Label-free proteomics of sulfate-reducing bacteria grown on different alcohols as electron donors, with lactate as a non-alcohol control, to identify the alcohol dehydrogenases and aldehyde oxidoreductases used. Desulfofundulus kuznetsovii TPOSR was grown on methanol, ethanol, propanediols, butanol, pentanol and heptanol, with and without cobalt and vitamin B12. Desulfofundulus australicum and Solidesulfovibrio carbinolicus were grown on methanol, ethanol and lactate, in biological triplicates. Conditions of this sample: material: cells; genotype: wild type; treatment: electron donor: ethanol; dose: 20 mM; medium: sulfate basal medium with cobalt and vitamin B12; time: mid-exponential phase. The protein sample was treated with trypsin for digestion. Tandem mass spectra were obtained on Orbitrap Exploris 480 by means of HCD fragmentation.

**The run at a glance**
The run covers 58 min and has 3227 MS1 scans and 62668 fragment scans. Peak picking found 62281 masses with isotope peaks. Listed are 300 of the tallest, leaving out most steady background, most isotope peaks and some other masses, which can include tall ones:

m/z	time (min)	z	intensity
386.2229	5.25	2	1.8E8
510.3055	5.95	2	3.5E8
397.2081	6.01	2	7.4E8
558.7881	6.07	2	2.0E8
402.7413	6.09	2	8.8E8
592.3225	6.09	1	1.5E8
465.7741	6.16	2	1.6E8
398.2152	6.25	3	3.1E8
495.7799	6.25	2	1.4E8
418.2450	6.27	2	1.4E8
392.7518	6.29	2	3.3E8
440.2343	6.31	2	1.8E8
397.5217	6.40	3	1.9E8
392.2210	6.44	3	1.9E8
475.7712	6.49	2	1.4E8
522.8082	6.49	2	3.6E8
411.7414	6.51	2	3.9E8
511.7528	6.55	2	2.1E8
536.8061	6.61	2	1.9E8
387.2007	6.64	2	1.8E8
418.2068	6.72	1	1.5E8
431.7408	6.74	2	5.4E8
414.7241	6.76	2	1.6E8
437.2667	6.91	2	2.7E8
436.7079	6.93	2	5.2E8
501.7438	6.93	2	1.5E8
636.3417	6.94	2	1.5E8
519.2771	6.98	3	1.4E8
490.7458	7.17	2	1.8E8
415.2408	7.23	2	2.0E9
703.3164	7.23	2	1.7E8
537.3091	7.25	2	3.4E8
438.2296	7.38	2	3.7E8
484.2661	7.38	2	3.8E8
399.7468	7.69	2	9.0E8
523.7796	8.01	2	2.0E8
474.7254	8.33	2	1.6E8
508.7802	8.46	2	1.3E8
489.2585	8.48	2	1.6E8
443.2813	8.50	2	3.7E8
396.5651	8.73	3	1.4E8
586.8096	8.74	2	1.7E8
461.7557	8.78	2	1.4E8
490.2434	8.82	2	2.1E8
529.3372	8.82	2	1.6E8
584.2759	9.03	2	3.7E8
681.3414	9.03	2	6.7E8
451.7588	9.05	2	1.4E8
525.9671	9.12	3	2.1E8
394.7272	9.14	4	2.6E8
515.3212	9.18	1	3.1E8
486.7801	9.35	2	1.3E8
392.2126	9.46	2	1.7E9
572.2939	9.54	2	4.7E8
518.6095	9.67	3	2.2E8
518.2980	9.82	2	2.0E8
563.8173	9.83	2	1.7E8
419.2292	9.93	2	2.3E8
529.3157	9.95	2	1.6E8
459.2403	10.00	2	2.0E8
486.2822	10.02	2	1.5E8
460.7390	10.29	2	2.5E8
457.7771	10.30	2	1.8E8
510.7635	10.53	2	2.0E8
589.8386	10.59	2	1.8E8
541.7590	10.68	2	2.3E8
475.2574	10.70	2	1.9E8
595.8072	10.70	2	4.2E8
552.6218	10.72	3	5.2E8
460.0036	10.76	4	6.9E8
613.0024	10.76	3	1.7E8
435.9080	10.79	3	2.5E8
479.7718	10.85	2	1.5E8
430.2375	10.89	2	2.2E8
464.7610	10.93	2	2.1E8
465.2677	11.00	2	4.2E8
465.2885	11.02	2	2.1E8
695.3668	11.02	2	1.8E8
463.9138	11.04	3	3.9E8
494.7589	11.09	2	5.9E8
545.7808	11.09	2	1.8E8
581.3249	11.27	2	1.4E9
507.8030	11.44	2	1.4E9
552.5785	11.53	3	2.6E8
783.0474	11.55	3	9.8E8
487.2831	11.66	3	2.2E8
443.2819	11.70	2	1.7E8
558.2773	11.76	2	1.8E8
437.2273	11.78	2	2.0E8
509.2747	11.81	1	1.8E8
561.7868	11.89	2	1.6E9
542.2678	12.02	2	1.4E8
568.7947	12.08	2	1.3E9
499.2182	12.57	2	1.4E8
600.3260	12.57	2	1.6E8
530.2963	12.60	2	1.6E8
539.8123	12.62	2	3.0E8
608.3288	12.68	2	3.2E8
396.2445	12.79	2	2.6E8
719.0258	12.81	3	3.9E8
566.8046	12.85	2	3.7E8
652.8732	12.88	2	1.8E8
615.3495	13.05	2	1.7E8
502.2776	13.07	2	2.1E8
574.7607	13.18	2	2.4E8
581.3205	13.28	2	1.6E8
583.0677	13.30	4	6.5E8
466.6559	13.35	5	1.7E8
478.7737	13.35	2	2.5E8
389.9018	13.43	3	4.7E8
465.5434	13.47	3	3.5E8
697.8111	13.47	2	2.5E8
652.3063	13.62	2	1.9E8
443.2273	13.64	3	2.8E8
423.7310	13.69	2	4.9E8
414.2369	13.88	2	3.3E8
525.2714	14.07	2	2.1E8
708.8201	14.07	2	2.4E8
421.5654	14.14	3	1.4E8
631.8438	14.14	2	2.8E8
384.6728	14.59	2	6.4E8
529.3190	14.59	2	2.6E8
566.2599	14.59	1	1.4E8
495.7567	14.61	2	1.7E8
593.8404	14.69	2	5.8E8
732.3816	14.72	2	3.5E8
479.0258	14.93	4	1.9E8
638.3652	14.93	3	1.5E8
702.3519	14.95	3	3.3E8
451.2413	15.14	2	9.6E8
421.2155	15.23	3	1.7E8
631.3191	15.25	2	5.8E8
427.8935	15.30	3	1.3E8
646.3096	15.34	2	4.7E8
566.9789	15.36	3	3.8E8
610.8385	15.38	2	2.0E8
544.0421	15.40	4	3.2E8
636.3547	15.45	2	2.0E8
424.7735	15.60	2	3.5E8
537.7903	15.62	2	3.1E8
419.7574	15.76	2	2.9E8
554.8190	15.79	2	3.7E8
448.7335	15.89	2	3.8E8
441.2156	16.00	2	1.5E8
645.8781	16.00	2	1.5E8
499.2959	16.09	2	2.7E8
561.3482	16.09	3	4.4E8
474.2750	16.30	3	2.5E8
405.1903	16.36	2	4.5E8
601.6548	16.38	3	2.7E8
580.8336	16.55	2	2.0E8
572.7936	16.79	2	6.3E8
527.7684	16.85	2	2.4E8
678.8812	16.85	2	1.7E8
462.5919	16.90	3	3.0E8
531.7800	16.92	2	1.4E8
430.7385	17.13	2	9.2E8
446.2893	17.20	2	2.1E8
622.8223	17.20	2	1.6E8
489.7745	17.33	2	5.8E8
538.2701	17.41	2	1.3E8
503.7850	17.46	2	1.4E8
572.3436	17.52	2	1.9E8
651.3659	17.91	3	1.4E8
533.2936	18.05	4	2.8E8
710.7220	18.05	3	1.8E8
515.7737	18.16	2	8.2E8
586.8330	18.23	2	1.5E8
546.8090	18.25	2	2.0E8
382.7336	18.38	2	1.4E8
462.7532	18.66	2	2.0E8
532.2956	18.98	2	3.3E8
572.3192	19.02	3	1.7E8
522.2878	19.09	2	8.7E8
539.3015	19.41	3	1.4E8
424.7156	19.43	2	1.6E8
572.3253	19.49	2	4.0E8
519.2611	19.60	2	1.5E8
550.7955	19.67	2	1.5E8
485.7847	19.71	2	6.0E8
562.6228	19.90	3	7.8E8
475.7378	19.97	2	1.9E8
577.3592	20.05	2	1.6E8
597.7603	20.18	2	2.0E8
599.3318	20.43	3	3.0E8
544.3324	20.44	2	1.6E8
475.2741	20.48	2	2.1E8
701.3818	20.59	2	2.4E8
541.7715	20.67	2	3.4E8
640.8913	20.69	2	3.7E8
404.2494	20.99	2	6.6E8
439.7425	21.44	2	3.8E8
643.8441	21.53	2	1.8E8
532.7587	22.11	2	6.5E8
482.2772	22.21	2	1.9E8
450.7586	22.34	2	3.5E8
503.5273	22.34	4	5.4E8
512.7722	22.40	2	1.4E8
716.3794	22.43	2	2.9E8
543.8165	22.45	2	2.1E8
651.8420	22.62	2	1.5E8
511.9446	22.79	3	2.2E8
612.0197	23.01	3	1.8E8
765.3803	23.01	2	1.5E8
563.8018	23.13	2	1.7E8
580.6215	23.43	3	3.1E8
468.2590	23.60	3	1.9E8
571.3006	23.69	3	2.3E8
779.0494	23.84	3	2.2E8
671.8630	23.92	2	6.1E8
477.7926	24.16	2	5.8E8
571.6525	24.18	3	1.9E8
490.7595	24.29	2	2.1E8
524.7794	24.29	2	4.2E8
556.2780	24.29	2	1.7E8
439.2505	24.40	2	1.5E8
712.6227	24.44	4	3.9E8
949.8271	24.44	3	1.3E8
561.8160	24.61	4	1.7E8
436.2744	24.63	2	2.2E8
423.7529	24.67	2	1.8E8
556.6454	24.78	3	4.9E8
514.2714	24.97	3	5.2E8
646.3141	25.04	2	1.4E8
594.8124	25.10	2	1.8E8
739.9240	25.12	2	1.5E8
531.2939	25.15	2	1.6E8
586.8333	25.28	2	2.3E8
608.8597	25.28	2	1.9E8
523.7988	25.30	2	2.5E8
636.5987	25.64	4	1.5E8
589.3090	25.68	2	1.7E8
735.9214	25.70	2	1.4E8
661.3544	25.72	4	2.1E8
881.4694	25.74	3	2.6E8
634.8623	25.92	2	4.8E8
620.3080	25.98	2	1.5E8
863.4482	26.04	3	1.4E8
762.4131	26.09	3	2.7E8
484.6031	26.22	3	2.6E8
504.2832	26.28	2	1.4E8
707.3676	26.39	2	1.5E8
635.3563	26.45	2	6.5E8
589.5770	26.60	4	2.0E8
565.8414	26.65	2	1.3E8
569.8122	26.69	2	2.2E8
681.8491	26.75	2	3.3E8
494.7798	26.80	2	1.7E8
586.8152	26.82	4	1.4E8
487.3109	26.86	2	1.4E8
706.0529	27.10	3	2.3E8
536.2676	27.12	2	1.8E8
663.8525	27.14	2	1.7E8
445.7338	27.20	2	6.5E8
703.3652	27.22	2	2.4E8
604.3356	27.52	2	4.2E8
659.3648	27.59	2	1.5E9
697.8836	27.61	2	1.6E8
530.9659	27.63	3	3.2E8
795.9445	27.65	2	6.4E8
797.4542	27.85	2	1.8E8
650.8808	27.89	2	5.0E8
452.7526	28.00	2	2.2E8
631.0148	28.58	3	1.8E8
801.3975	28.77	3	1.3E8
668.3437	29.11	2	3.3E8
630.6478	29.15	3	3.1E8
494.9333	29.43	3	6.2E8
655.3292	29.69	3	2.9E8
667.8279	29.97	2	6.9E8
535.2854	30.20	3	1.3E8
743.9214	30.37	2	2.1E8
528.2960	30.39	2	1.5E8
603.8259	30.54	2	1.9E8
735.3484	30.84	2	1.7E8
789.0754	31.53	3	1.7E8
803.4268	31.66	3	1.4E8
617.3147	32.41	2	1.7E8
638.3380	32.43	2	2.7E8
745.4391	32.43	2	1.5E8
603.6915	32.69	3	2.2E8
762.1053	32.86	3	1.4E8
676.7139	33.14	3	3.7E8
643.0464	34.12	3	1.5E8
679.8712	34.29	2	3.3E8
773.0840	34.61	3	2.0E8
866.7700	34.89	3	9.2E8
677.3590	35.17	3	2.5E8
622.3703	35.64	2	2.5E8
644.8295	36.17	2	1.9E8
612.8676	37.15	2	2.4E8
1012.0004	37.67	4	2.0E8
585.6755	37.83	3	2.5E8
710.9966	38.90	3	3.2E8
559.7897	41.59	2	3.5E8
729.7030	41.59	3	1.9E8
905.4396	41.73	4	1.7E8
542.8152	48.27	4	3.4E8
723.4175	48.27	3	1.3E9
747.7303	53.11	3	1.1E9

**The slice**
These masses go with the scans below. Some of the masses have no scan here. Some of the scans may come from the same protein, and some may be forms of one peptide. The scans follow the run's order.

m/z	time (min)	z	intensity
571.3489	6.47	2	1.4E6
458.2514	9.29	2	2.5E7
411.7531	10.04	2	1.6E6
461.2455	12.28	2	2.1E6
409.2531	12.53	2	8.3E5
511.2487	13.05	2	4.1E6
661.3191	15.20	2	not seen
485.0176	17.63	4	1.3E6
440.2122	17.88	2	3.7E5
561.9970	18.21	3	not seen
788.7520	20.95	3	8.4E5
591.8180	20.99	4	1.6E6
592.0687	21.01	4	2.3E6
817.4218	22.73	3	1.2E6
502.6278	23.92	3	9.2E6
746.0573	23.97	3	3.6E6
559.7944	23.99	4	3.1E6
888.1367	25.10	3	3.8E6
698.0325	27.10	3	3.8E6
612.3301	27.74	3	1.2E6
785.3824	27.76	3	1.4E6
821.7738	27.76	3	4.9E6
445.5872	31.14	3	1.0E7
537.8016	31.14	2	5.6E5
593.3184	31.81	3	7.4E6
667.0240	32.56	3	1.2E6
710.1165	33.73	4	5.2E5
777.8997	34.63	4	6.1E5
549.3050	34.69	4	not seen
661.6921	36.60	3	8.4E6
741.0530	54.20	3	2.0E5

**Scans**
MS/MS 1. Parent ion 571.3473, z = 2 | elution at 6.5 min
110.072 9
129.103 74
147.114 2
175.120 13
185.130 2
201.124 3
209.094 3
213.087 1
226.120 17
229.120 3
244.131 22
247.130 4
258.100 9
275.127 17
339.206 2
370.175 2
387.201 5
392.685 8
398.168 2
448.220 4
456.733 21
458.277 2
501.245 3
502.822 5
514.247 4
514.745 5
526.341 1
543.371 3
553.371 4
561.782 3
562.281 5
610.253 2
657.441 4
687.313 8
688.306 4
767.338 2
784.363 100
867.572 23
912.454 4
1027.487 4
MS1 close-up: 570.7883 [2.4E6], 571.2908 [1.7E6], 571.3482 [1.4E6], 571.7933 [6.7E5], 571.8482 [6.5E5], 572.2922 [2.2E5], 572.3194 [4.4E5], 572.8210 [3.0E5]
Matched peaks:
| m/z | ion |
|---|---|
| 147.114 | y1 |
| 867.572 | y8 |
| 502.822 | y9(2+) |
| 275.127 | b2 |
| 129.103 | y1-H2O |
| 247.130 | a2 |
| 110.072 | Imm-H |
Ranked matches: {"HHPLPALTKK": "80%", "another sequence or form": "20%"}
Likely also present: IDKPDANPDR [z=2] - y1 175.120, b2 229.120, y3 387.201, y4 501.245, y6 687.313, y7 784.363, y8 912.454, y9 1027.487

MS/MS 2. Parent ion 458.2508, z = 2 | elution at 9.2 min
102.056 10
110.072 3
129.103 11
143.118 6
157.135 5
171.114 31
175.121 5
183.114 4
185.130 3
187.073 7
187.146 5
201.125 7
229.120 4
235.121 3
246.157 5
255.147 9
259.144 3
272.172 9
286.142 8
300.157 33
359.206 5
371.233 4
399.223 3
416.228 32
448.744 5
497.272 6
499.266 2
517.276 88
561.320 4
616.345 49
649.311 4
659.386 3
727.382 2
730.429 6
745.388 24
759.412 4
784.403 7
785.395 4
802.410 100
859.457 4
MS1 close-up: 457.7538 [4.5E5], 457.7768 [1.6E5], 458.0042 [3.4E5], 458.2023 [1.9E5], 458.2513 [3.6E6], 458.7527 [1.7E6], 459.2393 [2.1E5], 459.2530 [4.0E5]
Matched peaks:
| m/z | ion |
|---|---|
| 175.121 | y1 |
| 272.172 | y2 |
| 359.206 | y3 |
| 416.228 | y4 |
| 517.276 | y5 |
| 259.144 | y5(2+) |
| 616.345 | y6 |
| 745.388 | y7 |
| 802.410 | y8 |
| 171.114 | b2 |
| 300.157 | b3 |
| 399.223 | b4 |
| 255.147 | y2-NH3 |
| 499.266 | y5-H2O |
| 727.382 | y7-H2O |
| 784.403 | y8-H2O |
| 143.118 | a2 |
| 371.233 | a4 |
| 183.114 | int(VT-H2O) |
| 187.073 | int(GE) |
| 201.125 | int(VT) |
| 229.120 | int(EV) |
| 286.142 | int(GEV) |
| 102.056 | Imm-E |
Ranked matches: {"IGEVTGSPR": "99%"}

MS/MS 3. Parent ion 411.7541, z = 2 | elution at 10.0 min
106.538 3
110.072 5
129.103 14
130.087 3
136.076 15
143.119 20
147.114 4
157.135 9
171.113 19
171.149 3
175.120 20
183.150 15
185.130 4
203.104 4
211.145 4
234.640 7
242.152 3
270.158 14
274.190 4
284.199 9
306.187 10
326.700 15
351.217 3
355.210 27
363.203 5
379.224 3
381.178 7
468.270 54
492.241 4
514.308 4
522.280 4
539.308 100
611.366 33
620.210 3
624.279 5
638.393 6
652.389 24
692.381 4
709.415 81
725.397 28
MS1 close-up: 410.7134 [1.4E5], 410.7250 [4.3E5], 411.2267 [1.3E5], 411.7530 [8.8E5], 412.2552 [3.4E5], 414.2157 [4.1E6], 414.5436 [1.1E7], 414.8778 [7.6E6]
Matched peaks:
| m/z | ion |
|---|---|
| 175.120 | y1 |
| 274.190 | y2 |
| 468.270 | y4 |
| 234.640 | y4(2+) |
| 539.308 | y5 |
| 270.158 | y5(2+) |
| 652.389 | y6 |
| 326.700 | y6(2+) |
| 709.415 | y7 |
| 355.210 | y7(2+) |
| 171.113 | b2 |
| 284.199 | b3 |
| 522.280 | y5-NH3 |
| 692.381 | y7-NH3 |
| 143.119 | a2 |
| 157.135 | int(LA-CO) |
| 185.130 | int(LA) |
| 242.152 | int(GLA) |
| 110.072 | Imm-H |
Ranked matches: {"LGLAGHVR": "99%"}

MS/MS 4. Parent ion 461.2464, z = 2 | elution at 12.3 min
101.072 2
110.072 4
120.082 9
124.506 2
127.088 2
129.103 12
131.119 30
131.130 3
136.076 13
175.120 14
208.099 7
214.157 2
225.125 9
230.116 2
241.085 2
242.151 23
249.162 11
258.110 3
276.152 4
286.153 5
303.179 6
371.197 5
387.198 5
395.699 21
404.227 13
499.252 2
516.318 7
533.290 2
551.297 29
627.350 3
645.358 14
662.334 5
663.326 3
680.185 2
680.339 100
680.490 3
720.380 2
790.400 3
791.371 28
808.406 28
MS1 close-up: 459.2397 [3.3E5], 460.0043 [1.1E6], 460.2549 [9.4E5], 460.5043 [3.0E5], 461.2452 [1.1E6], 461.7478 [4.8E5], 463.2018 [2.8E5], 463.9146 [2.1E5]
Matched peaks:
| m/z | ion |
|---|---|
| 175.120 | y1 |
| 303.179 | y2 |
| 404.227 | y3 |
| 551.297 | y4 |
| 276.152 | y4(2+) |
| 680.339 | y5 |
| 808.406 | y6 |
| 242.151 | b2 |
| 371.197 | b3 |
| 286.153 | y2-NH3 |
| 387.198 | y3-NH3 |
| 533.290 | y4-H2O |
| 662.334 | y5-H2O |
| 791.371 | y6-NH3 |
| 395.699 | y6-H2O(2+) |
| 225.125 | b2-NH3 |
| 214.157 | a2 |
| 230.116 | int(TQ) |
| 258.110 | int(QE) |
| 101.072 | Imm-Q |
| 120.082 | Imm-F |
Ranked matches: {"LQEFTQR": "99%"}

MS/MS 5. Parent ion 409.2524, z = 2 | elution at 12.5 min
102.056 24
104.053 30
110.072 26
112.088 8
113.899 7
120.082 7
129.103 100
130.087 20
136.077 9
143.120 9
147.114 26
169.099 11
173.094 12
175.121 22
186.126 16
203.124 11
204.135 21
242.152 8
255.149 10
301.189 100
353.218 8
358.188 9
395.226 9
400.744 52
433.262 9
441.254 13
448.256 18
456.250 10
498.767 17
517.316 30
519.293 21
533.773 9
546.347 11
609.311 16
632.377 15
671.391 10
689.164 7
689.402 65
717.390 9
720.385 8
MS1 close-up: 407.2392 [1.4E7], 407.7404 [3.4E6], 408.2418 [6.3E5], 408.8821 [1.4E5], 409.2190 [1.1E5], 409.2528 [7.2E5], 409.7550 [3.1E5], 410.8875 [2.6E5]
Matched peaks:
| m/z | ion |
|---|---|
| 147.114 | y1 |
| 204.135 | y2 |
| 301.189 | y3 |
| 448.256 | y4 |
| 519.293 | y5 |
| 632.377 | y6 |
| 689.402 | y7 |
| 186.126 | b2 |
| 517.316 | b5 |
| 671.391 | b7 |
| 129.103 | y1-H2O |
| 130.087 | y1-NH3 |
| 169.099 | b2-NH3 |
| 353.218 | b4-NH3 |
| 400.744 | precursor-NH3(2+) |
| 242.152 | int(GIA) |
| 120.082 | Imm-F |
Ranked matches: {"KGIAFPGK": "99%"}

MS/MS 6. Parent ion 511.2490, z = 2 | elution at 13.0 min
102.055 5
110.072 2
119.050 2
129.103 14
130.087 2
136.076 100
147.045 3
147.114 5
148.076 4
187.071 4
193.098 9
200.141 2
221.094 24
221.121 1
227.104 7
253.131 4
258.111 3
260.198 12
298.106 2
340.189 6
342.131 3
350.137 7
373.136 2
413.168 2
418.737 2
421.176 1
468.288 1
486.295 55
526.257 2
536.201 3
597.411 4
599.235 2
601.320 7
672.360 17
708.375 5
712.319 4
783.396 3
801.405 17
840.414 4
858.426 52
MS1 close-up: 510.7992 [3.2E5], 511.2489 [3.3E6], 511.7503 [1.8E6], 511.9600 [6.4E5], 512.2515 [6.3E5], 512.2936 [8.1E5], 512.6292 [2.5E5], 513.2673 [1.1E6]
Matched peaks:
| m/z | ion |
|---|---|
| 147.114 | y1 |
| 260.198 | y2 |
| 486.295 | y4 |
| 601.320 | y5 |
| 672.360 | y6 |
| 801.405 | y7 |
| 858.426 | y8 |
| 221.094 | b2 |
| 350.137 | b3 |
| 421.176 | b4 |
| 536.201 | b5 |
| 129.103 | y1-H2O |
| 130.087 | y1-NH3 |
| 468.288 | y4-H2O |
| 783.396 | y7-H2O |
| 840.414 | y8-H2O |
| 193.098 | a2 |
| 187.071 | int(GE) |
| 227.104 | int(PE) |
| 258.111 | int(GEA) |
| 340.189 | int(PEL) |
| 342.131 | int(DPE) |
| 373.136 | int(GEAD) |
| 413.168 | int(EADP) |
| 102.055 | Imm-E |
| 136.076 | Imm-Y |
Ranked matches: {"YGEADPELK": "99%"}

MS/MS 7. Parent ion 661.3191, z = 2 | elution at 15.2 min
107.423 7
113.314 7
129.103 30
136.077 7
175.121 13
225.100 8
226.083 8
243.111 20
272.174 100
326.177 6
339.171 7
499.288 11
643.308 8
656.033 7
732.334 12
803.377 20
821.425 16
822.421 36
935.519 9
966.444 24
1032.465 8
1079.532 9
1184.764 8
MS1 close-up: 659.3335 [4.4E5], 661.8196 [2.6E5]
Matched peaks:
| m/z | ion |
|---|---|
| 175.121 | y1 |
| 272.174 | y2 |
| 732.334 | y6 |
| 803.377 | y7 |
| 966.444 | y8 |
| 1079.532 | y9 |
| 243.111 | b2 |
| 225.100 | b2-H2O |
| 226.083 | b2-NH3 |
| 339.171 | b3-NH3 |
| 136.077 | Imm-Y |
Ranked matches: {"QNIYAM[+15.9949]TPDPR": "99%"}

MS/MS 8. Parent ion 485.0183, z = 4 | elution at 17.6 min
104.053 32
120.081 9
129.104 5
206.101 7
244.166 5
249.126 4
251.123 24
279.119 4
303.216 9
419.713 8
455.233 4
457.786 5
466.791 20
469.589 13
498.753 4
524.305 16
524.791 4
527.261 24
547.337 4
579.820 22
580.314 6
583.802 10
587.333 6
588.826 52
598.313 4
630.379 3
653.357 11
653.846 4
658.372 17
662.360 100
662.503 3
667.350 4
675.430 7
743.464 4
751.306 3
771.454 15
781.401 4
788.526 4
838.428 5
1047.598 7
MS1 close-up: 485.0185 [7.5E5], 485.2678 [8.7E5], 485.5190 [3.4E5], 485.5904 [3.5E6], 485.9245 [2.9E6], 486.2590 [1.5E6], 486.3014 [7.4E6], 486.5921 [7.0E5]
Matched peaks:
| m/z | ion |
|---|---|
| 303.216 | y2 |
| 781.401 | y6 |
| 838.428 | y7 |
| 419.713 | y7(2+) |
| 455.233 | y8(2+) |
| 498.753 | y9(2+) |
| 527.261 | y10(2+) |
| 583.802 | y11(2+) |
| 587.333 | b5 |
| 658.372 | b6 |
| 771.454 | b7 |
| 667.350 | y13-NH3(2+) |
| 630.379 | a6 |
| 743.464 | a7 |
Ranked matches: {"ARPVYALLGSAGPEHDKR": "99%"}

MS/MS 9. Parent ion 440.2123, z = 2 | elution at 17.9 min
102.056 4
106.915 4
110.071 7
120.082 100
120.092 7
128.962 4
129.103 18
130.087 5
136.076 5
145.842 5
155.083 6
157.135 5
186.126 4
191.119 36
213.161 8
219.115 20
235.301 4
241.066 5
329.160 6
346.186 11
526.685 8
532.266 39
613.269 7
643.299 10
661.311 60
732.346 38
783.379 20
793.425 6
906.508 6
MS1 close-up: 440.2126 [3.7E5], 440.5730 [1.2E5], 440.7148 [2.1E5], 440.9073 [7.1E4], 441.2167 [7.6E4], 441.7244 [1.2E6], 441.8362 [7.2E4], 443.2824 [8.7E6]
Matched peaks:
| m/z | ion |
|---|---|
| 346.186 | y3 |
| 532.266 | y4 |
| 661.311 | y5 |
| 732.346 | y6 |
| 219.115 | b2 |
| 329.160 | y3-NH3 |
| 643.299 | y5-H2O |
| 191.119 | a2 |
| 102.056 | Imm-E |
| 120.082 | Imm-F |
Ranked matches: {"FAEWNGR": "85%", "another sequence or form": "15%"}

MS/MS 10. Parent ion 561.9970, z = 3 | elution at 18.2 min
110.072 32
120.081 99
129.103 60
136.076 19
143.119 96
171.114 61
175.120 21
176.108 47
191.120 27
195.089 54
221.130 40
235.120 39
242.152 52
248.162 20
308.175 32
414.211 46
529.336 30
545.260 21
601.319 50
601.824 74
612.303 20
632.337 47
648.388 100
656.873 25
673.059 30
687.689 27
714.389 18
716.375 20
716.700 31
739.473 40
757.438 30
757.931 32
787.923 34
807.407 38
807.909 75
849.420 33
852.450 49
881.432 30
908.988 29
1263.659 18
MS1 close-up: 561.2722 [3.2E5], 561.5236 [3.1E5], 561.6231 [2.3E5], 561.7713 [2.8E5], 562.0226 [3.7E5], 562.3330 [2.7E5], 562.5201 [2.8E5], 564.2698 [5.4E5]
Matched peaks:
| m/z | ion |
|---|---|
| 248.162 | y2 |
| 529.336 | y5 |
| 739.473 | y7 |
| 648.388 | y12(2+) |
| 757.438 | y14(2+) |
| 171.114 | b2 |
| 242.152 | b3 |
| 129.103 | y1-H2O |
| 143.119 | a2 |
| 110.072 | Imm-H |
| 120.081 | Imm-F |
Ranked matches: {"GIAFPGKHHPLPALTK": "90%"}

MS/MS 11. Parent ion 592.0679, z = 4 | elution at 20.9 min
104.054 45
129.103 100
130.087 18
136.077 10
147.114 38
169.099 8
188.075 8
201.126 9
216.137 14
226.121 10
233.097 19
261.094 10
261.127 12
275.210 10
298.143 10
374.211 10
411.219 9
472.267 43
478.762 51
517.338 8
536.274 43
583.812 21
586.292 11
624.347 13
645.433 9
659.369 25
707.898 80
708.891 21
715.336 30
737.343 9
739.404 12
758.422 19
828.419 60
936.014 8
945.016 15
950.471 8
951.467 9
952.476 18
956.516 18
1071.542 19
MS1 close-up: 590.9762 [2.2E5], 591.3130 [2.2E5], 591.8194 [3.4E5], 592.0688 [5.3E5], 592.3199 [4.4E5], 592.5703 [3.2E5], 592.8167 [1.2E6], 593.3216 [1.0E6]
Matched peaks:
| m/z | ion |
|---|---|
| 147.114 | y1 |
| 275.210 | y2 |
| 517.338 | y4 |
| 645.433 | y5 |
| 659.369 | y11(2+) |
| 707.898 | y12(2+) |
| 472.267 | y12(3+) |
| 758.422 | y13(2+) |
| 945.016 | y16(2+) |
| 261.094 | b2 |
| 950.471 | b8 |
| 129.103 | y1-H2O |
| 130.087 | y1-NH3 |
| 936.014 | y16-H2O(2+) |
| 233.097 | a2 |
| 169.099 | int(PA) |
| 216.137 | int(SK) |
| 261.127 | int(PY) |
| 298.143 | int(PAE) |
| 374.211 | int(PYL) |
| 104.054 | Imm-M |
| 136.077 | Imm-Y |
| 951.467 | b8 iso1 |
Ranked matches: {"MESKPYLTPAEETELKEIKK at M+1": "90%"}

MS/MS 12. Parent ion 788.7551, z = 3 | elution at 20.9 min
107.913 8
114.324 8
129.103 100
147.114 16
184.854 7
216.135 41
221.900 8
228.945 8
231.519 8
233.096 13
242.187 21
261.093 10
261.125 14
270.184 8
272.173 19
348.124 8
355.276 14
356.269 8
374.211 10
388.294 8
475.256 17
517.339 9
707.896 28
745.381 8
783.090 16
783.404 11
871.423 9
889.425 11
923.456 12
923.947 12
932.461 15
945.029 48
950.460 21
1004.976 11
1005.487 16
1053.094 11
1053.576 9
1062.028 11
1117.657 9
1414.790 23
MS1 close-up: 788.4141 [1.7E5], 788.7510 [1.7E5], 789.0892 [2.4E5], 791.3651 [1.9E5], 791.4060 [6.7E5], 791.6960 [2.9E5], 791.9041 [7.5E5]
Matched peaks:
| m/z | ion |
|---|---|
| 147.114 | y1 |
| 388.294 | y3 |
| 517.339 | y4 |
| 1117.657 | y9 |
| 1414.790 | y12 |
| 707.896 | y12(2+) |
| 945.029 | y16(2+) |
| 261.093 | b2 |
| 348.124 | b3 |
| 950.460 | b8 |
| 129.103 | y1-H2O |
| 932.461 | b8-H2O |
| 233.096 | a2 |
| 783.090 | precursor-NH3(3+) |
| 374.211 | int(PYL) |
| 475.256 | int(PYLT) |
Ranked matches: {"MESKPYLTPAEETELKEIKK": "90%"}

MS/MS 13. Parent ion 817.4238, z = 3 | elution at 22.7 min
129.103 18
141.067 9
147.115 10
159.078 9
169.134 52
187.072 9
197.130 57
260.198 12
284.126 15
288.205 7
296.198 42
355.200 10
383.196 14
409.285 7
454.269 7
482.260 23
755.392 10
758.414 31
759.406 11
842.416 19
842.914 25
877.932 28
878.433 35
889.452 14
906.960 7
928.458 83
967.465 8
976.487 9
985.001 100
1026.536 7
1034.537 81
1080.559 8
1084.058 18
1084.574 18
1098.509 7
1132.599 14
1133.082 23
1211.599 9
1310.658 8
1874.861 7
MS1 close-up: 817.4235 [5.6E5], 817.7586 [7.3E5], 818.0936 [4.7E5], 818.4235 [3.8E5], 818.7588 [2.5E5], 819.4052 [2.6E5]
Matched peaks:
| m/z | ion |
|---|---|
| 147.115 | y1 |
| 260.198 | y2 |
| 758.414 | y7 |
| 889.452 | y8 |
| 842.416 | y16(2+) |
| 877.932 | y17(2+) |
| 928.458 | y18(2+) |
| 985.001 | y19(2+) |
| 1034.537 | y20(2+) |
| 1132.599 | y22(2+) |
| 187.072 | b2 |
| 284.126 | b3 |
| 383.196 | b4 |
| 482.260 | b5 |
| 129.103 | y1-H2O |
| 976.487 | y19-NH3(2+) |
| 159.078 | a2 |
| 355.200 | a4 |
| 454.269 | a5 |
| 169.134 | int(PV-CO) |
| 197.130 | int(PV) |
| 296.198 | int(PVV) |
| 409.285 | int(PVVI) |
| 842.914 | y16(2+) iso1 |
| 878.433 | y17(2+) iso1 |
Ranked matches: {"GEPVVITAGRPTPGNDMPGTNEIK": "90%"}

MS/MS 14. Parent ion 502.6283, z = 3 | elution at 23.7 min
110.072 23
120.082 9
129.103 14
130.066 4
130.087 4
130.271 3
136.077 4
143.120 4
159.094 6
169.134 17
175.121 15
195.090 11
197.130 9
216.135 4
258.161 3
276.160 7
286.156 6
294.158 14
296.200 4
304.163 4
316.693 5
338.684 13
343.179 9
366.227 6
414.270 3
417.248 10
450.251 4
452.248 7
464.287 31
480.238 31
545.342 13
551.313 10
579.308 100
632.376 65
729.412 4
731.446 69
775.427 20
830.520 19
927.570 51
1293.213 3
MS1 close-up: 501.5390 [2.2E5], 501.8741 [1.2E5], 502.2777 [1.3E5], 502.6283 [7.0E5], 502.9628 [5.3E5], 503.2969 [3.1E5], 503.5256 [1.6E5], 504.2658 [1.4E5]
Matched peaks:
| m/z | ion |
|---|---|
| 175.121 | y1 |
| 304.163 | y2 |
| 417.248 | y3 |
| 545.342 | y4 |
| 632.376 | y5 |
| 316.693 | y5(2+) |
| 731.446 | y6 |
| 366.227 | y6(2+) |
| 830.520 | y7 |
| 927.570 | y8 |
| 464.287 | y8(2+) |
| 195.090 | b2 |
| 294.158 | b3 |
| 480.238 | b4 |
| 579.308 | b5 |
| 338.684 | b6(2+) |
| 775.427 | b7 |
| 286.156 | y2-H2O |
| 551.313 | a5 |
| 169.134 | int(VP-CO) |
| 197.130 | int(VP) |
| 216.135 | int(SK) |
| 296.200 | int(VPV) |
| 343.179 | int(GVW) |
| 110.072 | Imm-H |
| 159.094 | Imm-W |
Ranked matches: {"HGVWVPVVSKLER": "99%"}

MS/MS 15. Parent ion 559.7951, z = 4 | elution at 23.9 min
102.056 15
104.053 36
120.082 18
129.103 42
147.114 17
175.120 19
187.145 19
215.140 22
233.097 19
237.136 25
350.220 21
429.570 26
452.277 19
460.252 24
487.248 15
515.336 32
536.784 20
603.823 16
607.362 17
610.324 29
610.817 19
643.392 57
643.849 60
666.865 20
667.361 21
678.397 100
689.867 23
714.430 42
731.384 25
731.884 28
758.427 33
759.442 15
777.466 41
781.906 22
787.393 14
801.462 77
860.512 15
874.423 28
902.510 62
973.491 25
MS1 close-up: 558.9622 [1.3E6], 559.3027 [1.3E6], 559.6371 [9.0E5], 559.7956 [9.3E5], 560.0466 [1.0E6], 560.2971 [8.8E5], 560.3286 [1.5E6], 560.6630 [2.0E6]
Matched peaks:
| m/z | ion |
|---|---|
| 147.114 | y1 |
| 860.512 | y7 |
| 643.849 | y11(2+) |
| 429.570 | y11(3+) |
| 129.103 | y1-H2O |
| 233.097 | a2 |
| 102.056 | Imm-E |
| 104.053 | Imm-M |
Ranked matches: {"MESKPYLTPAEETELKEIK": "60%", "another sequence or form": "40%"}
Likely also present: VHIVTGAVTSAQNIIR [z=3] - y1 175.120, b2 237.136, b3 350.220, y5 643.392, b7 678.397, y6 714.430, b8 777.466, y7 801.462, y8 902.510

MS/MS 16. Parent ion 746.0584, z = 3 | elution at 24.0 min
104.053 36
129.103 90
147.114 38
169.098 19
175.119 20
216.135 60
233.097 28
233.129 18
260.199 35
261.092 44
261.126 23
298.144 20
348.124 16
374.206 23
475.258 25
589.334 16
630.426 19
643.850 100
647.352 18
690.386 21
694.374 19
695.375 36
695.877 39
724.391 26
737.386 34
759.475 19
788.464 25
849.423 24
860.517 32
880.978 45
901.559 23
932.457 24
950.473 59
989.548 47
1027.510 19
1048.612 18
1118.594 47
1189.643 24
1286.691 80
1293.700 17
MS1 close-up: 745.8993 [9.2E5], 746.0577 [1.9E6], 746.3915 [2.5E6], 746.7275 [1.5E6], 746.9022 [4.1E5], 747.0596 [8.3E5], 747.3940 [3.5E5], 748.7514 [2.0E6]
Relative to scan 12, this peptide measures about 128.09 Da lighter. Recurring here: scan 12's b2, b3, b8 and y1. Moved by the same mass, divided by the ion's charge: that scan's y3 to 260.199 (y2 here), y9 to 989.548 (y8 here), y12 to 1286.691 (y11 here), y12(2+) to 643.850 (y11(2+) here), y16(2+) to 880.978 (y15(2+) here).
Matched peaks:
| m/z | ion |
|---|---|
| 147.114 | y1 |
| 260.199 | y2 |
| 630.426 | y5 |
| 759.475 | y6 |
| 860.517 | y7 |
| 989.548 | y8 |
| 1118.594 | y9 |
| 1189.643 | y10 |
| 1286.691 | y11 |
| 643.850 | y11(2+) |
| 694.374 | y12(2+) |
| 880.978 | y15(2+) |
| 261.092 | b2 |
| 348.124 | b3 |
| 849.423 | b7 |
| 950.473 | b8 |
| 129.103 | y1-H2O |
| 932.457 | b8-H2O |
| 233.097 | a2 |
| 169.098 | int(PA) |
| 216.135 | int(SK) |
| 233.129 | int(PY-CO) |
| 261.126 | int(PY) |
| 298.144 | int(PAE) |
| 475.258 | int(PYLT) |
| 104.053 | Imm-M |
Ranked matches: {"MESKPYLTPAEETELKEIK": "99%"}

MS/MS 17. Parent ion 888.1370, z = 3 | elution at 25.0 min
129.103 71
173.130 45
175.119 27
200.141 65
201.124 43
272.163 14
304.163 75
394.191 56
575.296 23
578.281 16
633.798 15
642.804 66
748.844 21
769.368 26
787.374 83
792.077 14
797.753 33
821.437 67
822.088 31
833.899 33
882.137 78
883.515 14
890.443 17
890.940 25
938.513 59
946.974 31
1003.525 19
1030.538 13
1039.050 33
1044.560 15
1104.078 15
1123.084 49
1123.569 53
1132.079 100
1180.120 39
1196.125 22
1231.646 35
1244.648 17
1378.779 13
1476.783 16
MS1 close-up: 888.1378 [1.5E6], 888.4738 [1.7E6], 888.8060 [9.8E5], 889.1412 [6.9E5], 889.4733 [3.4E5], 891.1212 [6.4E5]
Matched peaks:
| m/z | ion |
|---|---|
| 175.119 | y1 |
| 304.163 | y2 |
| 575.296 | y4 |
| 787.374 | y6 |
| 394.191 | y6(2+) |
| 578.281 | y9(2+) |
| 642.804 | y10(2+) |
| 748.844 | y12(2+) |
| 833.899 | y14(2+) |
| 890.443 | y15(2+) |
| 946.974 | y16(2+) |
| 1003.525 | y17(2+) |
| 1039.050 | y18(2+) |
| 1132.079 | y20(2+) |
| 1196.125 | y21(2+) |
| 797.753 | y21(3+) |
| 1231.646 | y22(2+) |
| 821.437 | y22(3+) |
| 201.124 | b2 |
| 272.163 | b3 |
| 938.513 | b18(2+) |
| 1044.560 | b20(2+) |
| 1180.120 | b22(2+) |
| 1244.648 | b23(2+) |
| 769.368 | y6-H2O |
| 633.798 | y10-H2O(2+) |
| 1030.538 | y18-NH3(2+) |
| 1123.084 | y20-H2O(2+) |
| 1123.569 | y20-NH3(2+) |
| 173.130 | a2 |
| 882.137 | precursor-H2O(3+) |
| 200.141 | int(AK) |
| 890.940 | y15(2+) iso1 |
Ranked matches: {"TVAKGEALLLGLPDERPDPDRDER": "99%"}

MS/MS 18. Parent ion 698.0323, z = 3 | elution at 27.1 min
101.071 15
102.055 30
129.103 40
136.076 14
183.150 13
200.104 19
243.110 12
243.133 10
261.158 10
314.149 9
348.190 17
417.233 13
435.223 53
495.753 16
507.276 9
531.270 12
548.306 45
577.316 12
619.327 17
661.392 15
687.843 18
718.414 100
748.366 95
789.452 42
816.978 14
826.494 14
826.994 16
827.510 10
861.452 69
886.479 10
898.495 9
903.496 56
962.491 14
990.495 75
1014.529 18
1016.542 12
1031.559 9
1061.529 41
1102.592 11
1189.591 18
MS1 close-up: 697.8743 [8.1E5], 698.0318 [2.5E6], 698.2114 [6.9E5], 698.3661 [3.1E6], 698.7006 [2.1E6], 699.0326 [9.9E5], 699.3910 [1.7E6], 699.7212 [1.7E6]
Matched peaks:
| m/z | ion |
|---|---|
| 261.158 | y2 |
| 348.190 | y3 |
| 435.223 | y4 |
| 548.306 | y5 |
| 661.392 | y6 |
| 718.414 | y7 |
| 789.452 | y8 |
| 903.496 | y9 |
| 1031.559 | y10 |
| 1102.592 | y11 |
| 619.327 | b5 |
| 748.366 | b6 |
| 861.452 | b7 |
| 990.495 | b8 |
| 495.753 | b8(2+) |
| 1061.529 | b9 |
| 531.270 | b9(2+) |
| 1189.591 | b10 |
| 687.843 | b12(2+) |
| 129.103 | y1-H2O |
| 1014.529 | y10-NH3 |
| 507.276 | y10-H2O(2+) |
| 200.104 | int(AQ) |
| 243.110 | int(QN) |
| 243.133 | int(EI) |
| 314.149 | int(AQN) |
| 101.071 | Imm-Q |
| 102.055 | Imm-E |
| 136.076 | Imm-Y |
Ranked matches: {"ADRLYEIEAQNAGLLSSNK": "99%"}

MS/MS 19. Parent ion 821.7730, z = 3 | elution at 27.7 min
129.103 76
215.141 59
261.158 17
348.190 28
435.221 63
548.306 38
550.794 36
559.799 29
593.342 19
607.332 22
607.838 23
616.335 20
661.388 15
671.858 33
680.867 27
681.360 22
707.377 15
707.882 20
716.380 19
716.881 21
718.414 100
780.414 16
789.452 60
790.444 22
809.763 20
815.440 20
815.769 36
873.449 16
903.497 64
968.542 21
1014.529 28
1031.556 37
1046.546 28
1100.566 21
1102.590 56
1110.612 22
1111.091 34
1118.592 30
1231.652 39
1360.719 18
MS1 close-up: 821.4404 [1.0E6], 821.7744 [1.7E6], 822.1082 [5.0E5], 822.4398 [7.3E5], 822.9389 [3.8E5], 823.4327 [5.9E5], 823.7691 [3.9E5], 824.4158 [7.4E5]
Matched peaks:
| m/z | ion |
|---|---|
| 261.158 | y2 |
| 348.190 | y3 |
| 435.221 | y4 |
| 548.306 | y5 |
| 661.388 | y6 |
| 718.414 | y7 |
| 789.452 | y8 |
| 903.497 | y9 |
| 1031.556 | y10 |
| 1102.590 | y11 |
| 1046.546 | y19(2+) |
| 1118.592 | b9 |
| 559.799 | b9(2+) |
| 616.335 | b10(2+) |
| 1360.719 | b11 |
| 680.867 | b11(2+) |
| 716.380 | b12(2+) |
| 780.414 | b13(2+) |
| 129.103 | y1-H2O |
| 1100.566 | b9-H2O |
| 550.794 | b9-H2O(2+) |
| 607.332 | b10-H2O(2+) |
| 607.838 | b10-NH3(2+) |
| 671.858 | b11-H2O(2+) |
| 707.377 | b12-H2O(2+) |
| 215.141 | a2 |
| 815.440 | precursor-H2O(3+) |
| 815.769 | precursor-NH3(3+) |
| 1231.652 | precursor(2+) |
| 707.882 | b12-H2O(2+) iso1 |
| 716.881 | b12(2+) iso1 |
Ranked matches: {"EIKADRLYEIEAQNAGLLSSNK at M+1": "99%"}

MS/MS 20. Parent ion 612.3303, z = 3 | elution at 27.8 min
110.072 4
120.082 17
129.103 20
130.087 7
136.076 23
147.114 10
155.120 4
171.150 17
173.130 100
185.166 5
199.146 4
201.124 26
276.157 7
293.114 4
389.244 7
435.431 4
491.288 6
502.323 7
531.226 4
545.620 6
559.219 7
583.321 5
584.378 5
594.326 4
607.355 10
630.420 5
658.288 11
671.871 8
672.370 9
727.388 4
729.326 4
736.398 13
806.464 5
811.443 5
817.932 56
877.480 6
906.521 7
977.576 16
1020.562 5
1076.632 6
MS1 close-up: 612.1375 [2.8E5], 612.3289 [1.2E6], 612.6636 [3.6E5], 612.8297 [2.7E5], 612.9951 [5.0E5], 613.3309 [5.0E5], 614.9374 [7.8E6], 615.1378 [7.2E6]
Matched peaks:
| m/z | ion |
|---|---|
| 147.114 | y1 |
| 276.157 | y2 |
| 389.244 | y3 |
| 502.323 | y4 |
| 630.420 | y5 |
| 906.521 | y7 |
| 977.576 | y8 |
| 1076.632 | y9 |
| 607.355 | y10(2+) |
| 671.871 | y11(2+) |
| 736.398 | y12(2+) |
| 817.932 | y13(2+) |
| 545.620 | y13(3+) |
| 583.321 | y14(3+) |
| 201.124 | b2 |
| 129.103 | y1-H2O |
| 130.087 | y1-NH3 |
| 727.388 | y12-H2O(2+) |
| 173.130 | a2 |
| 293.114 | int(YE) |
| 559.219 | int(YEEH) |
| 110.072 | Imm-H |
| 120.082 | Imm-F |
| 136.076 | Imm-Y |
| 672.370 | y11(2+) iso1 |
Ranked matches: {"SLYEEHVAFEKILEK": "99%"}

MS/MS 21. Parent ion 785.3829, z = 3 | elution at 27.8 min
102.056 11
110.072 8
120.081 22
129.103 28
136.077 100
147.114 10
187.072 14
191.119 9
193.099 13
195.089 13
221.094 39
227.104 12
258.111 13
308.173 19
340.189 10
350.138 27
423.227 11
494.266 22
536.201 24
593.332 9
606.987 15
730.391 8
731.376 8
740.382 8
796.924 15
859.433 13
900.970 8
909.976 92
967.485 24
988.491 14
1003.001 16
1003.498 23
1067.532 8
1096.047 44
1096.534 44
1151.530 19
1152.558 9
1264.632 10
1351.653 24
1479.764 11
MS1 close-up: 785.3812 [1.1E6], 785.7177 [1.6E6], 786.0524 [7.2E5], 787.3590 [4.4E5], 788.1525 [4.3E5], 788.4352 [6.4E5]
Against scan 6, the neutral mass is about 1332.64 Da heavier. Recurring here: scan 6's b2, b3, b5 and y1.
Matched peaks:
| m/z | ion |
|---|---|
| 147.114 | y1 |
| 423.227 | y3 |
| 494.266 | y4 |
| 593.332 | y5 |
| 730.391 | y6 |
| 859.433 | y7 |
| 988.491 | y8 |
| 1151.530 | y9 |
| 1264.632 | y10 |
| 1351.653 | y11 |
| 1479.764 | y12 |
| 740.382 | y12(2+) |
| 796.924 | y13(2+) |
| 909.976 | y15(2+) |
| 967.485 | y16(2+) |
| 1003.001 | y17(2+) |
| 1067.532 | y18(2+) |
| 1096.047 | y19(2+) |
| 221.094 | b2 |
| 350.138 | b3 |
| 536.201 | b5 |
| 129.103 | y1-H2O |
| 731.376 | y12-H2O(2+) |
| 900.970 | y15-H2O(2+) |
| 193.099 | a2 |
| 187.072 | int(GE) |
| 227.104 | int(PE) |
| 258.111 | int(GEA) |
| 308.173 | int(HVA) |
| 340.189 | int(PEL) |
| 102.056 | Imm-E |
| 110.072 | Imm-H |
| 120.081 | Imm-F |
| 136.077 | Imm-Y |
| 1003.498 | y17(2+) iso1 |
Ranked matches: {"YGEADPELKSLYEEHVAFEK": "99%"}

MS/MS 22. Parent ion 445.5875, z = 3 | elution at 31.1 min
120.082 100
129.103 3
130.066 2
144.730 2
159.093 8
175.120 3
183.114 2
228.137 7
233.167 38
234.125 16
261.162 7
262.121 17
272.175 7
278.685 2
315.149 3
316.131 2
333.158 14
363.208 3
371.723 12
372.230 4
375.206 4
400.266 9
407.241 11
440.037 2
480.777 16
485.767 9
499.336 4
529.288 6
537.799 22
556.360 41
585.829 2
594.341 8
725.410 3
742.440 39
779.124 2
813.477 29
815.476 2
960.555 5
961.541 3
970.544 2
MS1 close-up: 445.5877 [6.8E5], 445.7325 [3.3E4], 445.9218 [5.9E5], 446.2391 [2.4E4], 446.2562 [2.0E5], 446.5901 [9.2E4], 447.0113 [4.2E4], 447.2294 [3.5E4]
Matched peaks:
| m/z | ion |
|---|---|
| 175.120 | y1 |
| 272.175 | y2 |
| 400.266 | y3 |
| 499.336 | y4 |
| 556.360 | y5 |
| 278.685 | y5(2+) |
| 742.440 | y6 |
| 371.723 | y6(2+) |
| 813.477 | y7 |
| 407.241 | y7(2+) |
| 960.555 | y8 |
| 480.777 | y8(2+) |
| 537.799 | y9(2+) |
| 594.341 | y10(2+) |
| 261.162 | b2 |
| 375.206 | b3 |
| 725.410 | y6-NH3 |
| 363.208 | y6-NH3(2+) |
| 529.288 | y9-NH3(2+) |
| 585.829 | y10-NH3(2+) |
| 233.167 | a2 |
| 228.137 | int(LN) |
| 234.125 | int(NF-CO) |
| 262.121 | int(NF) |
| 315.149 | int(AWG) |
| 333.158 | int(NFA) |
| 120.082 | Imm-F |
| 159.093 | Imm-W |
Ranked matches: {"FLNFAWGVKPR": "99%"}

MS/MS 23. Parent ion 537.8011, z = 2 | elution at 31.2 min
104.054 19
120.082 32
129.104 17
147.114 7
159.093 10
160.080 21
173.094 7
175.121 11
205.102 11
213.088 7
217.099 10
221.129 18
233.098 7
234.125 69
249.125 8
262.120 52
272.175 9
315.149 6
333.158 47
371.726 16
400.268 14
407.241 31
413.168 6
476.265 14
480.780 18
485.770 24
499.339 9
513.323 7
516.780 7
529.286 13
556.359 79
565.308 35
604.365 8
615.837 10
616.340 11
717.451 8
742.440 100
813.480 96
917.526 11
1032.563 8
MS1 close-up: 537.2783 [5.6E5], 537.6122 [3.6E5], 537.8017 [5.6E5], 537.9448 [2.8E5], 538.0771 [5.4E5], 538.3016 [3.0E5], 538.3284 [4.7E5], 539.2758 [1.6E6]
Relative to scan 22, the neutral mass is about 260.15 Da lighter. The two peak together, so the shorter may have broken off the longer in the ion source. The peaks in common include that scan's y3, y4, y5, y6, y6(2+), y7, y7(2+) and y8(2+).
Matched peaks:
| m/z | ion |
|---|---|
| 175.121 | y1 |
| 272.175 | y2 |
| 400.268 | y3 |
| 499.339 | y4 |
| 556.359 | y5 |
| 742.440 | y6 |
| 371.726 | y6(2+) |
| 813.480 | y7 |
| 407.241 | y7(2+) |
| 480.780 | y8(2+) |
| 262.120 | b2 |
| 333.158 | b3 |
| 315.149 | b3-H2O |
| 234.125 | a2 |
| 529.286 | precursor-NH3(2+) |
| 120.082 | Imm-F |
| 159.093 | Imm-W |
Ranked matches: {"NFAWGVKPR": "99%"}

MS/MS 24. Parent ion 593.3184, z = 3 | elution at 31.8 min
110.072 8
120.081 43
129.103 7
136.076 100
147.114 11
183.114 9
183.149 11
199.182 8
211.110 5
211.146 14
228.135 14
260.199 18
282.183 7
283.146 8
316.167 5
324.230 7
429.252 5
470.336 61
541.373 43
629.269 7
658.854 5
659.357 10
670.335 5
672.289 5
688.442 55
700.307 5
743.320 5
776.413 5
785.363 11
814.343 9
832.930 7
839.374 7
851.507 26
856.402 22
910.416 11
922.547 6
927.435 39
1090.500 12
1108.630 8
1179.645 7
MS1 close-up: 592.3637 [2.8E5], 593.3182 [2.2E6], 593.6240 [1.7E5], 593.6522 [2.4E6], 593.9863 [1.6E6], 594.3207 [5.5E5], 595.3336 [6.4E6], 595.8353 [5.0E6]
Matched peaks:
| m/z | ion |
|---|---|
| 147.114 | y1 |
| 260.199 | y2 |
| 470.336 | y4 |
| 541.373 | y5 |
| 688.442 | y6 |
| 851.507 | y7 |
| 922.547 | y8 |
| 1179.645 | y11 |
| 658.854 | y12(2+) |
| 832.930 | y15(2+) |
| 228.135 | b2 |
| 670.335 | b6 |
| 785.363 | b7 |
| 856.402 | b8 |
| 927.435 | b9 |
| 1090.500 | b10 |
| 129.103 | y1-H2O |
| 211.110 | b2-NH3 |
| 839.374 | b8-NH3 |
| 910.416 | b9-NH3 |
| 183.149 | int(PI-CO) |
| 211.146 | int(PI) |
| 282.183 | int(API) |
| 316.167 | int(FAP) |
| 324.230 | int(PII) |
| 429.252 | int(FAPI) |
| 110.072 | Imm-H |
| 120.081 | Imm-F |
| 136.076 | Imm-Y |
Ranked matches: {"LNFSHADAAYFAPIIK": "99%"}

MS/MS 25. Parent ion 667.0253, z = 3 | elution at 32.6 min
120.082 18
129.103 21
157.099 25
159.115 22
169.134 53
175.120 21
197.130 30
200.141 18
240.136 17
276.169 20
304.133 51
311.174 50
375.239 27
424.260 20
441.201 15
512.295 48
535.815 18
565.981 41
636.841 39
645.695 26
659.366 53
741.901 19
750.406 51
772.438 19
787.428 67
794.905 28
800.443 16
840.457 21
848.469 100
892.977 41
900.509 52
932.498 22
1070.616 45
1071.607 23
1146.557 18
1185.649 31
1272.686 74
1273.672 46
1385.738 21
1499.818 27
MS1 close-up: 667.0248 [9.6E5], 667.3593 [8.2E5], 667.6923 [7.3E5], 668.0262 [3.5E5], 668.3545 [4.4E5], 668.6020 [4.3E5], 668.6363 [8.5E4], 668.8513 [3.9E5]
Matched peaks:
| m/z | ion |
|---|---|
| 175.120 | y1 |
| 276.169 | y2 |
| 375.239 | y3 |
| 512.295 | y4 |
| 659.366 | y5 |
| 787.428 | y6 |
| 900.509 | y7 |
| 1070.616 | y9 |
| 535.815 | y9(2+) |
| 1185.649 | y10 |
| 1272.686 | y11 |
| 636.841 | y11(2+) |
| 1499.818 | y13 |
| 750.406 | y13(2+) |
| 848.469 | y15(2+) |
| 565.981 | y15(3+) |
| 157.099 | b2 |
| 304.133 | b3 |
| 741.901 | y13-NH3(2+) |
| 240.136 | b3-CH4SO |
| 129.103 | a2 |
| 645.695 | precursor-CH4SO(3+) |
| 169.134 | int(PV-CO) |
| 197.130 | int(PV) |
| 311.174 | int(PVN) |
| 424.260 | int(PVNL) |
| 120.082 | Imm-F |
Ranked matches: {"VGM[+15.9949]PVNLSDGLLQFHVTR": "99%"}

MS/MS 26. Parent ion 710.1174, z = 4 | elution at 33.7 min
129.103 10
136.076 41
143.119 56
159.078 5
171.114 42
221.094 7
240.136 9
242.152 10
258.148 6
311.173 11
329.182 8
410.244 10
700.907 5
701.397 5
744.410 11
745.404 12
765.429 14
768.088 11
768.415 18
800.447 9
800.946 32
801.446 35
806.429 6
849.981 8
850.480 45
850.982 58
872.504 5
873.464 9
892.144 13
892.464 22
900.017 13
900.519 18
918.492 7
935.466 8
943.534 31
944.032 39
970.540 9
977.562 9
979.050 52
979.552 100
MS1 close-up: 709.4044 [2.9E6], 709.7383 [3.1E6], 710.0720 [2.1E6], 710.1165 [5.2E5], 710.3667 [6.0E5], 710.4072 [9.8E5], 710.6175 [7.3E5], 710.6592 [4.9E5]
Matched peaks:
| m/z | ion |
|---|---|
| 977.562 | y8 |
| 768.088 | y19(3+) |
| 806.429 | y20(3+) |
| 221.094 | b2 |
| 129.103 | y1-H2O |
| 258.148 | y2-H2O |
| 136.076 | Imm-Y |
Ranked matches: {"YGEADPELKSLYEEHVAFEKILEK": "60%", "another sequence or form": "40%"}

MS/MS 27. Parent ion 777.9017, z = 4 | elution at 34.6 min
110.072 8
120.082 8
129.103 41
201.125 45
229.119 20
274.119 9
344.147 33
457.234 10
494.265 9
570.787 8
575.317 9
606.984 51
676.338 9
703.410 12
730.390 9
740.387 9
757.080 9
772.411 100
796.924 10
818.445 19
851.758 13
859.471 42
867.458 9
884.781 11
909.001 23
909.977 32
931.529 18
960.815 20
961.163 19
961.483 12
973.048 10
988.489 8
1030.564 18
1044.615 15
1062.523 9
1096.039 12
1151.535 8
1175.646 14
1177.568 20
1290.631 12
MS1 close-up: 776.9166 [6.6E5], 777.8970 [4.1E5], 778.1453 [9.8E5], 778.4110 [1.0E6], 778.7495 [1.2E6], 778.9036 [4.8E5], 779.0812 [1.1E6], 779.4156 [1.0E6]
Compared with scan 21, this peptide measures about 754.45 Da heavier. Shared peaks include scan 21's y4, y6, y8, y9, y12(2+), y13(2+), y15(2+) and y19(2+). Shifted by that mass: scan 21's b5 to 1290.631 (b12 here).
Matched peaks:
| m/z | ion |
|---|---|
| 494.265 | y4 |
| 730.390 | y6 |
| 988.489 | y8 |
| 1151.535 | y9 |
| 676.338 | y11(2+) |
| 740.387 | y12(2+) |
| 796.924 | y13(2+) |
| 909.977 | y15(2+) |
| 606.984 | y15(3+) |
| 1096.039 | y19(2+) |
| 1177.568 | y20(2+) |
| 851.758 | y22(3+) |
| 884.781 | y23(3+) |
| 960.815 | y25(3+) |
| 229.119 | b2 |
| 344.147 | b3 |
| 457.234 | b4 |
| 1290.631 | b12 |
| 129.103 | y1-H2O |
| 575.317 | y5-H2O |
| 201.125 | a2 |
| 110.072 | Imm-H |
| 120.082 | Imm-F |
Ranked matches: {"DLDLVAKYGEADPELKSLYEEHVAFEK": "90%"}
Likely also present: WADKVGGDISIM[+15.9949]LLDKASLER [z=3] - y6 703.410, y7 818.445, y8 931.529, y9 1044.615

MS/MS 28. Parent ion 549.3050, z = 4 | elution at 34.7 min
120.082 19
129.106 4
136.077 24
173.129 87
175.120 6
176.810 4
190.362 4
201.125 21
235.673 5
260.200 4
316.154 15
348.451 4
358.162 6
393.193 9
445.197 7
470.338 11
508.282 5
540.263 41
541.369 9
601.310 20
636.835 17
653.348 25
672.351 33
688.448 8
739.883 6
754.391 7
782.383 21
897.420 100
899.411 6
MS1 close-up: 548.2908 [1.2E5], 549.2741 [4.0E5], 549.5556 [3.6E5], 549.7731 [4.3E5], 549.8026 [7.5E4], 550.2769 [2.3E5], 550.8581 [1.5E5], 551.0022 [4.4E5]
Against scan 24, this peptide measures about 416.26 Da heavier. Shared peaks include that scan's y2, y4, y5 and y6.
Matched peaks:
| m/z | ion |
|---|---|
| 260.200 | y2 |
| 470.338 | y4 |
| 235.673 | y4(2+) |
| 541.369 | y5 |
| 688.448 | y6 |
| 508.282 | b8(2+) |
| 601.310 | b10(2+) |
| 636.835 | b11(2+) |
| 672.351 | b12(2+) |
| 120.082 | Imm-F |
| 136.077 | Imm-Y |
Ranked matches: {"IFRLNFSHADAAYFAPIIK": "90%"}
Likely also present: SLDELFSMR [z=2] - y1 175.120, b2 201.125, b3 316.154, y3 393.193, b4 445.197, y4 540.263, y5 653.348, y7 897.420

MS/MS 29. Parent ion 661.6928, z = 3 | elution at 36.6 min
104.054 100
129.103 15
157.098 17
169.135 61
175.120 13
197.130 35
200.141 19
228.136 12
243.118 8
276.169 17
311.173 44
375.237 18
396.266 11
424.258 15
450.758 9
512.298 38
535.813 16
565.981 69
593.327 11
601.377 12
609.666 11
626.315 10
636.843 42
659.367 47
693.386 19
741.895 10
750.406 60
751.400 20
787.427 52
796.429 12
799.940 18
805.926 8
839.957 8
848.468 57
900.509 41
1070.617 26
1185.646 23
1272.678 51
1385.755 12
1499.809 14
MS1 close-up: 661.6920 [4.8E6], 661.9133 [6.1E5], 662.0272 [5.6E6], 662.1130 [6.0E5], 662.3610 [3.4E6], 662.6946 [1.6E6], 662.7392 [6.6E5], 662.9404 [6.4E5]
Relative to scan 25, this peptide measures about 16.00 Da lighter. The peaks in common include that scan's y9(2+), y10, y11, y11(2+), y13, y13(2+), y15(2+) and y15(3+).
Matched peaks:
| m/z | ion |
|---|---|
| 175.120 | y1 |
| 276.169 | y2 |
| 375.237 | y3 |
| 512.298 | y4 |
| 659.367 | y5 |
| 787.427 | y6 |
| 900.509 | y7 |
| 450.758 | y7(2+) |
| 1070.617 | y9 |
| 535.813 | y9(2+) |
| 1185.646 | y10 |
| 593.327 | y10(2+) |
| 1272.678 | y11 |
| 636.843 | y11(2+) |
| 1385.755 | y12 |
| 693.386 | y12(2+) |
| 1499.809 | y13 |
| 750.406 | y13(2+) |
| 799.940 | y14(2+) |
| 848.468 | y15(2+) |
| 565.981 | y15(3+) |
| 609.666 | y16(3+) |
| 157.098 | b2 |
| 741.895 | y13-NH3(2+) |
| 839.957 | y15-NH3(2+) |
| 129.103 | a2 |
| 169.135 | int(PV-CO) |
| 197.130 | int(PV) |
| 200.141 | int(NL-CO) |
| 228.136 | int(NL) |
| 311.173 | int(PVN) |
| 424.258 | int(PVNL) |
| 626.315 | int(PVNLSD) |
| 104.054 | Imm-M |
Ranked matches: {"VGMPVNLSDGLLQFHVTR": "99%"}

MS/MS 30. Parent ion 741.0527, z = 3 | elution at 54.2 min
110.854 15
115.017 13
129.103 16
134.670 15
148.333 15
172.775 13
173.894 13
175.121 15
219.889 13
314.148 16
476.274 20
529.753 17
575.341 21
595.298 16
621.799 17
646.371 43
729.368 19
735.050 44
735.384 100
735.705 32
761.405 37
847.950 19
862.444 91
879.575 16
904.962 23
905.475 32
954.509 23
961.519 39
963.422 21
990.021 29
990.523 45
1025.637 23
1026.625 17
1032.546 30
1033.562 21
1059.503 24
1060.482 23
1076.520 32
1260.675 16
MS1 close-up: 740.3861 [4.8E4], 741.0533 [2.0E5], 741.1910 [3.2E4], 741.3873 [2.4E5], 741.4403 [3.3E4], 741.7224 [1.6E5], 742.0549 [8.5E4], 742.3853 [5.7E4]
Matched peaks:
| m/z | ion |
|---|---|
| 175.121 | y1 |
| 476.274 | y4 |
| 575.341 | y5 |
| 646.371 | y6 |
| 761.405 | y7 |
| 862.444 | y8 |
| 961.519 | y9 |
| 1032.546 | y10 |
| 904.962 | y17(2+) |
| 954.509 | y18(2+) |
| 990.021 | y19(2+) |
| 314.148 | b3 |
| 963.422 | b9 |
| 1076.520 | b10 |
| 735.050 | precursor-H2O(3+) |
| 735.384 | precursor-NH3(3+) |
| 990.523 | y19(2+) iso1 |
Ranked matches: {"QNAVDNLDAILAVTDAVMVAR + a sodium ion in place of a proton (+21.982 Da) (site open)": "90%"}

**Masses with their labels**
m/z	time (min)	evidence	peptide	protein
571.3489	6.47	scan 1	HHPLPALTKK (uncertain)	pyk, if the peptide is right
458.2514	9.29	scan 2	IGEVTGSPR	pyk
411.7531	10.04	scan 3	LGLAGHVR	rnc
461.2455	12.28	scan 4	LQEFTQR	rnc
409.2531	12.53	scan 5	KGIAFPGK	pyk
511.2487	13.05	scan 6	YGEADPELK	DUF465 domain-containing protein (A0A4P6HLP8)
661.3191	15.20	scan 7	QNIYAM[+15.9949]TPDPR	pyk
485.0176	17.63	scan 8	ARPVYALLGSAGPEHDKR	rnc
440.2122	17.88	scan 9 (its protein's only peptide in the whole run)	FAEWNGR	Glycogen debranching enzyme (A0A4P6HM42) (rests on one peptide)
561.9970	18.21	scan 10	GIAFPGKHHPLPALTK	pyk
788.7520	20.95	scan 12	MESKPYLTPAEETELKEIKK	DUF465 domain-containing protein (A0A4P6HLP8)
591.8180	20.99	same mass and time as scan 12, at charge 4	MESKPYLTPAEETELKEIKK	DUF465 domain-containing protein (A0A4P6HLP8)
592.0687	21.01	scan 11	MESKPYLTPAEETELKEIKK at M+1	DUF465 domain-containing protein (A0A4P6HLP8)
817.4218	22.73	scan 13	GEPVVITAGRPTPGNDMPGTNEIK	pyk
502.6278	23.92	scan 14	HGVWVPVVSKLER	pyk
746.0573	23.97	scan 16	MESKPYLTPAEETELKEIK	DUF465 domain-containing protein (A0A4P6HLP8)
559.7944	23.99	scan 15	MESKPYLTPAEETELKEIK (uncertain)	DUF465 domain-containing protein (A0A4P6HLP8), if the peptide is right
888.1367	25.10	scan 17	TVAKGEALLLGLPDERPDPDRDER	pyk
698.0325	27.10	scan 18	ADRLYEIEAQNAGLLSSNK	pyk
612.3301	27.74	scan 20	SLYEEHVAFEKILEK	DUF465 domain-containing protein (A0A4P6HLP8)
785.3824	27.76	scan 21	YGEADPELKSLYEEHVAFEK	DUF465 domain-containing protein (A0A4P6HLP8)
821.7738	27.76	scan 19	EIKADRLYEIEAQNAGLLSSNK at M+1	pyk
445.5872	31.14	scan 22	FLNFAWGVKPR	pyk
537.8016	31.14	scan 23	NFAWGVKPR	pyk
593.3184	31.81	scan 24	LNFSHADAAYFAPIIK	pyk
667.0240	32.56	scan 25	VGM[+15.9949]PVNLSDGLLQFHVTR	pyk
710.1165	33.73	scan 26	YGEADPELKSLYEEHVAFEKILEK (uncertain)	DUF465 domain-containing protein (A0A4P6HLP8), if the peptide is right
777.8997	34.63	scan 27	DLDLVAKYGEADPELKSLYEEHVAFEK	DUF465 domain-containing protein (A0A4P6HLP8)
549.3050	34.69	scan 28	IFRLNFSHADAAYFAPIIK	pyk
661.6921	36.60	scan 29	VGMPVNLSDGLLQFHVTR	pyk
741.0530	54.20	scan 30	QNAVDNLDAILAVTDAVMVAR with a sodium ion in place of a proton (+21.982 Da) (unlocalised)	pyk

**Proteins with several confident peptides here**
- Scans 2, 5, 7, 10, 13, 14, 17, 18, 19, 22, 23, 24, 25, 28, 29 and 30: 15 peptides of Pyruvate kinase (pyk, A0A4V0YR92, Solidesulfovibrio carbinolicus). These scans cover residues 29-47, 73-105, 121-176, 214-247, 398-408, 412-422 and 448-471 of its 475 residues. Scan 1 may belong here too.
- Scans 3, 4 and 8: 3 peptides of Ribonuclease 3 (rnc, A0A4P6HM65, Solidesulfovibrio carbinolicus). These scans cover residues 103-110, 175-181 and 185-202 of its 243 residues.
- Scans 6, 11, 12, 16, 20, 21 and 27: 6 peptides of DUF465 domain-containing protein (C3Y92_10465, A0A4P6HLP8, Solidesulfovibrio carbinolicus). These scans cover residues 5-55 of its 77 residues. Scans 15 and 26 may belong here too.